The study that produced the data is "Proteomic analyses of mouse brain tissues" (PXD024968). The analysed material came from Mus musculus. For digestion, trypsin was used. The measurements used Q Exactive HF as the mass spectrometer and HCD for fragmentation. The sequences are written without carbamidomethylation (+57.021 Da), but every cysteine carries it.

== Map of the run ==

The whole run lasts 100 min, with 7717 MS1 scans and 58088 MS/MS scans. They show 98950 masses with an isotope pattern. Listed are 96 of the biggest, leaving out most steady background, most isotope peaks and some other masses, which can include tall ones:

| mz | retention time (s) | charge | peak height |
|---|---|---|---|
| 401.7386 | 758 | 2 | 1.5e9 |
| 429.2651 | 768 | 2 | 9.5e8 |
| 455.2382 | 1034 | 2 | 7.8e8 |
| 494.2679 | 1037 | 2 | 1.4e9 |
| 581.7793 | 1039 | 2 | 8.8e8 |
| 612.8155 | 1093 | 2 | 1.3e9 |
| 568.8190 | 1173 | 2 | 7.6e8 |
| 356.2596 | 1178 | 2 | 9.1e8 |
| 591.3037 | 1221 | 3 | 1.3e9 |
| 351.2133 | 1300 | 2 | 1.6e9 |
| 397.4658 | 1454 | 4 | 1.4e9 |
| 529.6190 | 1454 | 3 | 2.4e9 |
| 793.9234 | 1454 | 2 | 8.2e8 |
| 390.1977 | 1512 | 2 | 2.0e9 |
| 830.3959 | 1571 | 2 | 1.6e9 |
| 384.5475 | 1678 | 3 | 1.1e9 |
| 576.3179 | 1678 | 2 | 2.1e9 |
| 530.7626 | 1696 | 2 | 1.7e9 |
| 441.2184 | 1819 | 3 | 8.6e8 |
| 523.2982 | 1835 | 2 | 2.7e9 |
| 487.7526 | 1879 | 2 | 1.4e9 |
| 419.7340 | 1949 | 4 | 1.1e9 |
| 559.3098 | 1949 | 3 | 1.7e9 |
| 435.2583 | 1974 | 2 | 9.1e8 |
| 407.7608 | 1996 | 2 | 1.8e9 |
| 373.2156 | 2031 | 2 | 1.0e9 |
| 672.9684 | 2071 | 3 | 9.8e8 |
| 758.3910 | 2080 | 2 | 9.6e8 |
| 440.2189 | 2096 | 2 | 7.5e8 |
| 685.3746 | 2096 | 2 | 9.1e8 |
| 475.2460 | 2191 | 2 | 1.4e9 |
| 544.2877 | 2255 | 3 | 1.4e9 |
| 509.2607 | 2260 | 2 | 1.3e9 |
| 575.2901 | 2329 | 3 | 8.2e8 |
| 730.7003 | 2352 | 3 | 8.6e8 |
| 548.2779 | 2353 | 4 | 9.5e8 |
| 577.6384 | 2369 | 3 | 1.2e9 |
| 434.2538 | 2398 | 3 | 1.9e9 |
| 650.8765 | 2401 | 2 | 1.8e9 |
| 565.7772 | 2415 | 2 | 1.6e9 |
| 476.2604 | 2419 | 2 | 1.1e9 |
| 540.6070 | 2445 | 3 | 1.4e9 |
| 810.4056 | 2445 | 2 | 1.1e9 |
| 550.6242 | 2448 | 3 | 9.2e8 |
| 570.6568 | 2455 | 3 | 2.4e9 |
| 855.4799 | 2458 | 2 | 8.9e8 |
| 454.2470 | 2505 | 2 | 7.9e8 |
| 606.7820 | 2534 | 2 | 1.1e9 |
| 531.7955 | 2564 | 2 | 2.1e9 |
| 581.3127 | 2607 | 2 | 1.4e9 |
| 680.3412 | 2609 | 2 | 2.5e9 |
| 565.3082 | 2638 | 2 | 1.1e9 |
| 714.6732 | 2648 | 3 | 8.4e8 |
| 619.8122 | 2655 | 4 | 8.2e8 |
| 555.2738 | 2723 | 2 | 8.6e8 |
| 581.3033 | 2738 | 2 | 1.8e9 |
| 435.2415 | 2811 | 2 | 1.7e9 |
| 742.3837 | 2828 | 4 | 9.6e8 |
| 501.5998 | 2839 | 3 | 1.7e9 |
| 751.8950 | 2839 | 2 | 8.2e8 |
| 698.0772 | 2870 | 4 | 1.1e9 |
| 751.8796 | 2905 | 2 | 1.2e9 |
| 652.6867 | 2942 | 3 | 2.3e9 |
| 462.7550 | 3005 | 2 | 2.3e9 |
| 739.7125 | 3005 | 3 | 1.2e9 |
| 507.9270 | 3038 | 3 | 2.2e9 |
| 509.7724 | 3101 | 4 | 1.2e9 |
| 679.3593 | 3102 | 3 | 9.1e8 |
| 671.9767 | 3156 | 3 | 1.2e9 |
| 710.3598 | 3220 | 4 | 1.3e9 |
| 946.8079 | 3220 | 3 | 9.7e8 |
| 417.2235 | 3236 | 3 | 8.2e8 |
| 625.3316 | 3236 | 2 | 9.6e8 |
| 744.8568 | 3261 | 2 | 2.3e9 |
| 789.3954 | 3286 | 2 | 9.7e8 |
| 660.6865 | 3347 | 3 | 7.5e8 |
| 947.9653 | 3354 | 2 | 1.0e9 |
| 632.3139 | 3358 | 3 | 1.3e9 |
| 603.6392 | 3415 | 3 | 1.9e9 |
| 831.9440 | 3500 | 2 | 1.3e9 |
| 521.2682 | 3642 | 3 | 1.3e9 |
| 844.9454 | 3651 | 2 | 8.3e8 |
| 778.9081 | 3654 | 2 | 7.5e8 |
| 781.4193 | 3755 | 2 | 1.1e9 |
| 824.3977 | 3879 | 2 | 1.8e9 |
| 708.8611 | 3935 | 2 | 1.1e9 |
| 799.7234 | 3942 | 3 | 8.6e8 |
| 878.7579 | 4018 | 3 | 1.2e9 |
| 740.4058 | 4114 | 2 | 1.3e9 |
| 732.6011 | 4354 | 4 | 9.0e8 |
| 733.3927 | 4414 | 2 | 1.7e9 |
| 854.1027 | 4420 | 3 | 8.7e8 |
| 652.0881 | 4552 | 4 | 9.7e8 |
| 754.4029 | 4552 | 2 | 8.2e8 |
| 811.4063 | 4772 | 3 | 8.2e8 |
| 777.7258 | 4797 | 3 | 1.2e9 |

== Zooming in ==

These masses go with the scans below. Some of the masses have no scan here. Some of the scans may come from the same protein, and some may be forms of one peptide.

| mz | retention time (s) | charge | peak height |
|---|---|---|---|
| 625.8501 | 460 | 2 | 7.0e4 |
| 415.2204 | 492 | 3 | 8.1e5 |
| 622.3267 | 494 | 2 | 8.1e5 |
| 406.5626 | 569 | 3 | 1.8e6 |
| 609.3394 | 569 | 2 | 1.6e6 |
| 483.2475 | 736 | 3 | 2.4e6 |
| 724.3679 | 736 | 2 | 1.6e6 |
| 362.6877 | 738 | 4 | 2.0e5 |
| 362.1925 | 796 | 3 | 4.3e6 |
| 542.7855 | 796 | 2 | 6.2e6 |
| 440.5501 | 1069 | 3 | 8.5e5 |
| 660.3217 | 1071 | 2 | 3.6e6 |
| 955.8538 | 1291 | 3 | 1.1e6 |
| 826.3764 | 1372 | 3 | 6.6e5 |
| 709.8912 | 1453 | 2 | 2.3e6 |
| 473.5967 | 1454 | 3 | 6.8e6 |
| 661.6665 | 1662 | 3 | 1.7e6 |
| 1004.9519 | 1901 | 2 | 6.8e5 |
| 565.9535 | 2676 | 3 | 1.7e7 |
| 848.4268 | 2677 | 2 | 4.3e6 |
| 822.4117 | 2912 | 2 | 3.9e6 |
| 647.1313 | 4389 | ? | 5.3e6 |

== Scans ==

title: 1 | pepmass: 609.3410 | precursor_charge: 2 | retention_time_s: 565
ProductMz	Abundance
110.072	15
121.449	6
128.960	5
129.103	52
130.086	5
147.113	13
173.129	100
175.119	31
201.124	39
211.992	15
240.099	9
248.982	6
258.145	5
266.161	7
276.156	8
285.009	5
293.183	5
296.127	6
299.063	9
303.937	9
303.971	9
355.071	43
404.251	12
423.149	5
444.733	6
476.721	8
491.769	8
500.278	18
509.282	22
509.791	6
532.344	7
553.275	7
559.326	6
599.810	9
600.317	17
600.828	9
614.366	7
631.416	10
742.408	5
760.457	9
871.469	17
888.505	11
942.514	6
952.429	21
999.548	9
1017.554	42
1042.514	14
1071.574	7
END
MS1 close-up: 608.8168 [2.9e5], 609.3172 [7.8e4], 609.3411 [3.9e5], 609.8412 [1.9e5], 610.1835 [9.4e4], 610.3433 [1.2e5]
Explained peaks:
y1 147.113
y2 276.156
y3 404.251
y4 532.344
y5 631.416
y6 760.457
y7 888.505
y8 1017.554
y8²⁺ 509.282
b2 201.124
b8 942.514
b9 1071.574
y1-H2O 129.103
y1-NH3 130.086
y2-H2O 258.145
y8-H2O 999.548
y8-H2O²⁺ 500.278
a2 173.129
parent-NH3²⁺ 600.828
Hits:
* TVEQEVKKEK (high)
From: Triadin (Trdn, E9Q9K5)

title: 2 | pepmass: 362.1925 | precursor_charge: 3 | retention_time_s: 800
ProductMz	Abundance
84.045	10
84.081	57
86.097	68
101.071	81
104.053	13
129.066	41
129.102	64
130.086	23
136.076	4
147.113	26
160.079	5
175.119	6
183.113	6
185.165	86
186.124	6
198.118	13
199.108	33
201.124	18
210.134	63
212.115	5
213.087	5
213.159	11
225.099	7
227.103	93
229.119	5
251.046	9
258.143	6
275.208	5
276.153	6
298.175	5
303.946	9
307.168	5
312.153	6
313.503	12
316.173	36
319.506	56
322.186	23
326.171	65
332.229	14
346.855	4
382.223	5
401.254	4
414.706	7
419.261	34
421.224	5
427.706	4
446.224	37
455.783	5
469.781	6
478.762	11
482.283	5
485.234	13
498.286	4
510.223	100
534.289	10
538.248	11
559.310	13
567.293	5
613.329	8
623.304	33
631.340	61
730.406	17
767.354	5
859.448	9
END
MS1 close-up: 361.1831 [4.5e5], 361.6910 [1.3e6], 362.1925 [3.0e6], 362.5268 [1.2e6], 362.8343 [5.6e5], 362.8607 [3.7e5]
Explained peaks:
y1 147.113
y2 275.208
y3 332.229
y4 419.261
y4²⁺ 210.134
y5 534.289
y6 631.340
y6²⁺ 316.173
y7 730.406
y8 859.448
y9³⁺ 319.506
b2 129.066
y1-H2O 129.102
y1-NH3 130.086
y4-H2O 401.254
y6-H2O 613.329
y6-H2O²⁺ 307.168
y8-H2O²⁺ 421.224
a2 101.071
internal VPD 312.153
internal PEV 326.171
internal PDSGK 485.234
internal PEVPD 538.248
imm E-H2O 84.045
imm K-NH3 84.081
Hits:
* GAPEVPDSGKK (high)
From: Triadin (Trdn, E9Q9K5)

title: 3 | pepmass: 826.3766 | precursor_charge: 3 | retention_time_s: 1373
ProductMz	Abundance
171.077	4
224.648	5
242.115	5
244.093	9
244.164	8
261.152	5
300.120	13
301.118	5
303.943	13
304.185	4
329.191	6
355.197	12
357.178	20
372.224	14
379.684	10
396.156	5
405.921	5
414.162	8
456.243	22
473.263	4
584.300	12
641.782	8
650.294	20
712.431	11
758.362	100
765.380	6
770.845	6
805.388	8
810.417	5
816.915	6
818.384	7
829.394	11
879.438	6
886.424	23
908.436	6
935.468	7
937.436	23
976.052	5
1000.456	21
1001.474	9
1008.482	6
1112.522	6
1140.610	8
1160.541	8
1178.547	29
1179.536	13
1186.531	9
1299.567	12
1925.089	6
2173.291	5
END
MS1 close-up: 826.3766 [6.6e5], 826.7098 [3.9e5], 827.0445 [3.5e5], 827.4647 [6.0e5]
Explained peaks:
y3 329.191
y7 758.362
y7²⁺ 379.684
y8 829.394
y9 886.424
y10 1000.456
y12 1186.531
y13 1299.567
y13²⁺ 650.294
y16²⁺ 770.845
b3 244.093
b4 301.118
b11 937.436
b14 1178.547
y13-NH3²⁺ 641.782
b14-H2O 1160.541
internal P(ox)G 171.077
internal PGS 242.115
internal P(ox)GE 300.120
internal P(ox)GEN 414.162
Hits:
* GDAGPAGPKGEPGSP(ox)GENGAP(ox)GQMGPR (very low)
* GDAGPAGPKGEPGSP(ox)GENGAPGQM(ox)GPR (very low)
These differ only in where the modification sits.
From: Collagen alpha-1(I) chain (Col1a1, P11087), if the peptide is right

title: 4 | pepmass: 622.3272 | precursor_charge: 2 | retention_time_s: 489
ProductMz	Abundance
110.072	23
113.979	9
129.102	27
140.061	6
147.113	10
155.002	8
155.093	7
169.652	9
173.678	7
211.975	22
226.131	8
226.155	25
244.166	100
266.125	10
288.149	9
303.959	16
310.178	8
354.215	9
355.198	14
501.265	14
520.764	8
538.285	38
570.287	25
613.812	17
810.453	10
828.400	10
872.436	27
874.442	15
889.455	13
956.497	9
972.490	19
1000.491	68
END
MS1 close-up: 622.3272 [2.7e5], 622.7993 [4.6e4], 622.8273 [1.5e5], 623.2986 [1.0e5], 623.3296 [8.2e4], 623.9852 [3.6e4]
Explained peaks:
y1 147.113
y2 244.166
y4 501.265
y7 828.400
y8 956.497
b2 288.149
b7 872.436
b8 1000.491
y1-H2O 129.102
y2-H2O 226.155
y3-H2O 354.215
y3-NH3 355.198
a8 972.490
parent-NH3²⁺ 613.812
Hits:
* MRKPTEEQPK (high)
From: Triadin (Trdn, E9Q9K5)

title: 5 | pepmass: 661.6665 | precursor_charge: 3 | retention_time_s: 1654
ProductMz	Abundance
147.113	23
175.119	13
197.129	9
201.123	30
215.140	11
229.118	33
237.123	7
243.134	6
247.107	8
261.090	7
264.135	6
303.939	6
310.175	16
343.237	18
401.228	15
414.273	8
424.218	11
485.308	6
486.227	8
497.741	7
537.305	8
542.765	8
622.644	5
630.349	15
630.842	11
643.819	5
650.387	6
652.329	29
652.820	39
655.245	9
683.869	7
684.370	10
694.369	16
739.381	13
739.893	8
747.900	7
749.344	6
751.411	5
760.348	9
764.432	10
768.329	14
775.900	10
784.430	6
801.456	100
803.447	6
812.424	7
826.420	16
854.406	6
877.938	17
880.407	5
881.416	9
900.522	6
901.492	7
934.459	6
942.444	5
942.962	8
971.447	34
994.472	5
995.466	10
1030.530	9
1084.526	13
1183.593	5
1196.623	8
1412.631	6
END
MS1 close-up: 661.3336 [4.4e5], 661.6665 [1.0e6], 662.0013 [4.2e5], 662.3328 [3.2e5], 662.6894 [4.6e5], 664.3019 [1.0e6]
Explained peaks:
y1 147.113
y3 343.237
y4 414.273
y5 485.308
y7 751.411
y11 1196.623
y13²⁺ 683.869
y14²⁺ 747.900
y15²⁺ 812.424
y16²⁺ 877.938
b2 229.118
y14-NH3²⁺ 739.381
a2 201.123
y13²⁺+i 684.370
Hits:
* VEMEQGLSKETHEAAPVK (high)
From: Hexokinase-2 (Hk2, O08528)
Looks chimeric with: QYEHNIINYK [z=2] - y2 310.175, y3 424.218, y4 537.305, y5 650.387, y6 764.432, y7 901.492, y8 1030.530

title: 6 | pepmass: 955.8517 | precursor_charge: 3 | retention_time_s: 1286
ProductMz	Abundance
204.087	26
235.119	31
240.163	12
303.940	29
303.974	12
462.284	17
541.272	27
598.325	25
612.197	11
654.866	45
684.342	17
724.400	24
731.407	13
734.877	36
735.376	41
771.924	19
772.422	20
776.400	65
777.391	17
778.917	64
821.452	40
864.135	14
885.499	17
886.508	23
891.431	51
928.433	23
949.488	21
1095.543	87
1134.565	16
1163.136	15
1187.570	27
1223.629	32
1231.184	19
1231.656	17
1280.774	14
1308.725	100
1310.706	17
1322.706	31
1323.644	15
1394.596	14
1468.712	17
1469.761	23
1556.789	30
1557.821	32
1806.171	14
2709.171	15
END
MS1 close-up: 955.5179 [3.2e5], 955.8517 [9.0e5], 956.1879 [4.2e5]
Explained peaks:
y4 541.272
y9 1095.543
y10 1223.629
y11 1322.706
y13²⁺ 778.917
b10²⁺ 598.325
b11 1308.725
b11²⁺ 654.866
b13²⁺ 771.924
b14²⁺ 821.452
b15²⁺ 885.499
b21²⁺ 1231.184
b6-H2O 724.400
internal PH 235.119
internal PHVK 462.284
b13²⁺+i 772.422
Hits:
* KQN(deam)ITRPEQVIPHVKPEKAEHQEK selected as M+1 (low)
* KQ(deam)NITRPEQVIPHVKPEKAEHQEK selected as M+1 (very low)
* KQNITRPEQ(deam)VIPHVKPEKAEHQEK selected as M+1 (very low)
From: Triadin (Trdn, E9Q9K5)

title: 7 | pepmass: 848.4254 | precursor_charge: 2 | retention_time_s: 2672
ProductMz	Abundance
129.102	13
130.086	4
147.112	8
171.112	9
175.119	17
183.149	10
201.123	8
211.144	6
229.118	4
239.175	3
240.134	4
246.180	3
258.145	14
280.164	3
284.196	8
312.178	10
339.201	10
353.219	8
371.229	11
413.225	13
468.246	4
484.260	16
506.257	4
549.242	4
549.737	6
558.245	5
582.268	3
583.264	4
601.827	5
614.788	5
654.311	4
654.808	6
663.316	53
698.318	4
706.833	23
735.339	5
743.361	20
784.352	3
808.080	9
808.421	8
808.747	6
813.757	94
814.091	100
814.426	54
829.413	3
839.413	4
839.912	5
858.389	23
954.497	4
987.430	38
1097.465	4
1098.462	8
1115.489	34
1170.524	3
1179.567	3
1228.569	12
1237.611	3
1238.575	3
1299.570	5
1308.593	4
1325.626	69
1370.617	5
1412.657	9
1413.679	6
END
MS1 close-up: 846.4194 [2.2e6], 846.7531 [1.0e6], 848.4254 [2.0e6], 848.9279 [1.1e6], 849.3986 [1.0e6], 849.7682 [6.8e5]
Explained peaks:
y1 175.119
y2 312.178
y3 413.225
y4 484.260
y6 743.361
y7 858.389
y8 987.430
y9 1115.489
y9²⁺ 558.245
y10 1228.569
y10²⁺ 614.788
y11 1325.626
y11²⁺ 663.316
y12 1412.657
y12²⁺ 706.833
b2 171.112
b3 284.196
b4 371.229
y9-NH3 1098.462
y9-H2O²⁺ 549.242
y9-NH3²⁺ 549.737
y11-NH3 1308.593
y11-H2O²⁺ 654.311
y11-NH3²⁺ 654.808
y12-NH3²⁺ 698.318
b4-H2O 353.219
parent-NH3²⁺ 839.912
internal PL-CO 183.149
internal LS 201.123
internal PL 211.144
internal GLS-H2O 240.134
internal GLS 258.145
internal PLQ 339.201
internal PLQE 468.246
Hits:
* LGLSPLQEDCVATHR (high)
From: Hexokinase-2 (Hk2, O08528)

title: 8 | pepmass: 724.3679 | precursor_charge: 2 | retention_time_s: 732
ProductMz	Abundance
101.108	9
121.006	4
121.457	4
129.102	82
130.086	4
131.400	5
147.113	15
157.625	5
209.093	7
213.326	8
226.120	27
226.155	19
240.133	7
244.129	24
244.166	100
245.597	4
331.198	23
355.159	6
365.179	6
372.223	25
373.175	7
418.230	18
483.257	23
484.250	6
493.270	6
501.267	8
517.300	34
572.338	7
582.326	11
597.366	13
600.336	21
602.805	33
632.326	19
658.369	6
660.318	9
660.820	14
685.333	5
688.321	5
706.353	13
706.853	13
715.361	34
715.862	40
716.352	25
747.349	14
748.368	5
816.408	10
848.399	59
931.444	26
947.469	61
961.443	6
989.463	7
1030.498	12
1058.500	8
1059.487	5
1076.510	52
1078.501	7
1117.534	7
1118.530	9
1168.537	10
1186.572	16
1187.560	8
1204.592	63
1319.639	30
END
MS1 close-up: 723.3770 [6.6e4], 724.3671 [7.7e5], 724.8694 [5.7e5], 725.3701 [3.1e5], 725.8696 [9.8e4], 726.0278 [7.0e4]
Explained peaks:
y1 147.113
y2 244.166
y3 331.198
y4 418.230
y5 517.300
y6 632.326
y7 747.349
y8 848.399
y9 947.469
y10 1076.510
y11²⁺ 602.805
y12 1319.639
y12²⁺ 660.318
b2 244.129
b3 372.223
b4 501.267
b5 600.336
b7 816.408
b8 931.444
b9 1030.498
b10 1117.534
y1-H2O 129.102
y1-NH3 130.086
y2-H2O 226.155
y7-H2O²⁺ 365.179
y10-H2O 1058.500
y10-NH3 1059.487
b2-H2O 226.120
b4-H2O 483.257
b5-H2O 582.326
b11-H2O 1186.572
a1 101.108
a5 572.338
parent-H2O²⁺ 715.361
parent-NH3²⁺ 715.862
y12²⁺+i 660.820
b10+i 1118.530
Hits:
* KDKEVTDDVSSPK (high)
From: Triadin (Trdn, E9Q9K5)

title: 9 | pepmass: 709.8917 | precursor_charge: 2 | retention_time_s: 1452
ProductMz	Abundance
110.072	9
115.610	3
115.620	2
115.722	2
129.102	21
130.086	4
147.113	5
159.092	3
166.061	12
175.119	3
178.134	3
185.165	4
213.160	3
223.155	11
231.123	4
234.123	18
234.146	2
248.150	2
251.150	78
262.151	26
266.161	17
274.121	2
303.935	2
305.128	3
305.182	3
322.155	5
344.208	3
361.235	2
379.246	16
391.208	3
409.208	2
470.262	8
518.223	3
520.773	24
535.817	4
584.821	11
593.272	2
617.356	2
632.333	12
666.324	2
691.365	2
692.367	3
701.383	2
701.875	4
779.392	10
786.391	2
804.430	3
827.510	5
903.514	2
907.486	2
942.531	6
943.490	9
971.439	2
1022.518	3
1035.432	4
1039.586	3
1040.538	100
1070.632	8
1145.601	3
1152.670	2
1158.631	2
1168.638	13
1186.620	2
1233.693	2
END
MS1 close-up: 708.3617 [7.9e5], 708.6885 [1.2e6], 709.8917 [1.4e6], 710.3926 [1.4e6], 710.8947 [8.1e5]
Explained peaks:
y1 175.119
y2 262.151
y6 632.333
y9 943.490
y10 1040.538
y10²⁺ 520.773
y11 1168.638
y11²⁺ 584.821
b2 251.150
b3 379.246
y10-H2O 1022.518
b3-H2O 361.235
a2 223.155
parent-NH3²⁺ 701.383
internal HK 266.161
internal PPVD 409.208
imm H 110.072
Hits:
* LHKPPVDVGVDSR (high)
From: Monocarboxylate transporter 4 (Slc16a3, P57787)
Looks chimeric with: WYKDGRPLVASK [z=2] - y1 147.113, y2 234.146, y3 305.182, b4 593.272, y8 827.510, y9 942.531, y10 1070.632, y11 1233.693

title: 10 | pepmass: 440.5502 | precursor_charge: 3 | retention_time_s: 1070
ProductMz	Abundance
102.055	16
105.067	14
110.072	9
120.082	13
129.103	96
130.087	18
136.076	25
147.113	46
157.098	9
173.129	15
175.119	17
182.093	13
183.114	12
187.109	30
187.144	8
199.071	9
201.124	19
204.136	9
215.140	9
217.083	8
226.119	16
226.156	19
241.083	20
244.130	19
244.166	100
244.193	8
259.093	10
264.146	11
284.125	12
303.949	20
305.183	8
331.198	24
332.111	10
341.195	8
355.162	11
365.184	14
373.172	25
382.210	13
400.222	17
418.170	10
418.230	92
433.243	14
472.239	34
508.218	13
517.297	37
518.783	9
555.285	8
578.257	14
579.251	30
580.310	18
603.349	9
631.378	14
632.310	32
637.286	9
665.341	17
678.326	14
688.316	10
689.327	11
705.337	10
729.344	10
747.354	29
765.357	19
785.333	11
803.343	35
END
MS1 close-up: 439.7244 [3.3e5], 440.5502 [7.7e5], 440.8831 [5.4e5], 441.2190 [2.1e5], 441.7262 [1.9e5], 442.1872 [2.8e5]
Against scan 8, the neutral mass is about 128.09 Da lighter. The peaks in common include scan 8's y1, y2, y3, y4, y5 and y7. Shifted by that mass: that scan's b3 to 244.130 (b2 here), b4 to 373.172 (b3 here), b5 to 472.239 (b4 here), b7 to 688.316 (b6 here), b8 to 803.343 (b7 here).
Explained peaks:
y1 147.113
y2 244.166
y3 331.198
y4 418.230
y5 517.297
y7 747.354
b2 244.130
b3 373.172
b4 472.239
b6 688.316
b7 803.343
y1-H2O 129.103
y1-NH3 130.087
y2-H2O 226.156
y3-H2O²⁺ 157.098
y4-H2O 400.222
y7-H2O 729.344
b2-H2O 226.119
b3-H2O 355.162
b7-H2O 785.333
b11-H2O²⁺ 578.257
internal VT-CO 173.129
internal VT-H2O 183.114
internal VS 187.109
internal TD-H2O 199.071
internal VT 201.124
internal TD 217.083
internal TDD 332.111
imm E 102.055
Hits:
* DKEVTDDVSSPK (high)
From: Triadin (Trdn, E9Q9K5)

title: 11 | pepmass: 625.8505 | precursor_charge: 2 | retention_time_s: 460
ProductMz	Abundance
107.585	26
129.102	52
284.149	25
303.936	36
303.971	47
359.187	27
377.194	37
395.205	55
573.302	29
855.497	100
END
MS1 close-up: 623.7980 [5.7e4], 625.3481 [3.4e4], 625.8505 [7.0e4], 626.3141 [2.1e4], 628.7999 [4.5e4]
Explained peaks:
y8 855.497
b3 395.205
y1-H2O 129.102
b3-H2O 377.194
Hits:
* KEHPGPSEKLK selected as M+1 (low)
From: Triadin (Trdn, E9Q9K5), if the peptide is right

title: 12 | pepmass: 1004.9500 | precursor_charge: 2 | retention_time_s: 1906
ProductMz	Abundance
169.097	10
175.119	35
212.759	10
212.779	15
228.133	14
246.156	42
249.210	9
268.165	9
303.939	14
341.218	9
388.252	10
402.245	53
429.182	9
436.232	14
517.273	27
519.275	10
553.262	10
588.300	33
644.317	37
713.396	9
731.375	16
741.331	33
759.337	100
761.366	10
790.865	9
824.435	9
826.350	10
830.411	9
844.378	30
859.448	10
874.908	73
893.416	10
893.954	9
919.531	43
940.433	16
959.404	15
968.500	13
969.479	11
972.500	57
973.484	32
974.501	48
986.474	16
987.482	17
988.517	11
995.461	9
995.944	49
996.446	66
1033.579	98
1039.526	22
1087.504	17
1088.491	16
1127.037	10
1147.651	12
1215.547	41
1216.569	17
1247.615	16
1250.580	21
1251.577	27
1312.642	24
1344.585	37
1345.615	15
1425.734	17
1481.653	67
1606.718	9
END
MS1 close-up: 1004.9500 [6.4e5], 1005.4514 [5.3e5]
Explained peaks:
y1 175.119
y4 553.262
y6 844.378
y7 959.404
y8 1087.504
y9 1215.547
y10 1344.585
y11 1481.653
y11²⁺ 741.331
y12²⁺ 790.865
y14²⁺ 874.908
y15²⁺ 940.433
b4 429.182
parent-H2O²⁺ 995.944
parent-NH3²⁺ 996.446
internal PAV 268.165
Hits:
* EMPAVHEQKDQYAFCR (high)
From: Triadin (Trdn, E9Q9K5)

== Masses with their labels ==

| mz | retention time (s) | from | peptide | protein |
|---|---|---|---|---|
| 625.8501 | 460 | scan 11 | KEHPGPSEKLK selected as M+1 (uncertain) | Trdn, if the peptide is right |
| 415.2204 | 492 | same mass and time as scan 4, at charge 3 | MRKPTEEQPK | Trdn |
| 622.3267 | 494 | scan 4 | MRKPTEEQPK | Trdn |
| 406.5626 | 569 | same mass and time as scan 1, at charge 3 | TVEQEVKKEK | Trdn |
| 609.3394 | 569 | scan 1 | TVEQEVKKEK | Trdn |
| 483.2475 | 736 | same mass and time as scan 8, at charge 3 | KDKEVTDDVSSPK | Trdn |
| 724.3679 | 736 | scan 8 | KDKEVTDDVSSPK | Trdn |
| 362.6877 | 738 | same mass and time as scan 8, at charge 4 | KDKEVTDDVSSPK | Trdn |
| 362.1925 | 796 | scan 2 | GAPEVPDSGKK | Trdn |
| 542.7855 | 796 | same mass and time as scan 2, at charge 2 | GAPEVPDSGKK | Trdn |
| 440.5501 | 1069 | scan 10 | DKEVTDDVSSPK | Trdn |
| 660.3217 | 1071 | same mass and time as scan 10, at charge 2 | DKEVTDDVSSPK | Trdn |
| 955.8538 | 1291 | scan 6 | KQN(deam)ITRPEQVIPHVKPEKAEHQEK selected as M+1 (uncertain) | Trdn |
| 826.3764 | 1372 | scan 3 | GDAGPAGPKGEPGSP(ox)GENGAP(ox)GQMGPR (only a guess) | Col1a1, if the peptide is right |
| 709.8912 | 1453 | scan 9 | LHKPPVDVGVDSR | Slc16a3 |
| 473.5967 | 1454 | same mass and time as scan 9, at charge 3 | LHKPPVDVGVDSR | Slc16a3 |
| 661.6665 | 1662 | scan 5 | VEMEQGLSKETHEAAPVK | Hk2 |
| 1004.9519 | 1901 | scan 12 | EMPAVHEQKDQYAFCR | Trdn |
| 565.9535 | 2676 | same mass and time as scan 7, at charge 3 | LGLSPLQEDCVATHR | Hk2 |
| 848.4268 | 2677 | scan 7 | LGLSPLQEDCVATHR | Hk2 |
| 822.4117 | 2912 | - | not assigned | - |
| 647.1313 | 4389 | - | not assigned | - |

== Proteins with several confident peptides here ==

- Scans 1, 2, 4, 6, 8, 10 and 12: 7 peptides of Triadin (Trdn, E9Q9K5). These scans cover residues 254-269, 378-387, 446-455, 513-536, 552-562 and 632-644 of its 693 residues. Scan 11 may belong here too.
- Scans 5 and 7: 2 peptides of Hexokinase-2 (Hk2, O08528). These scans cover residues 359-373 and 493-510 of its 917 residues.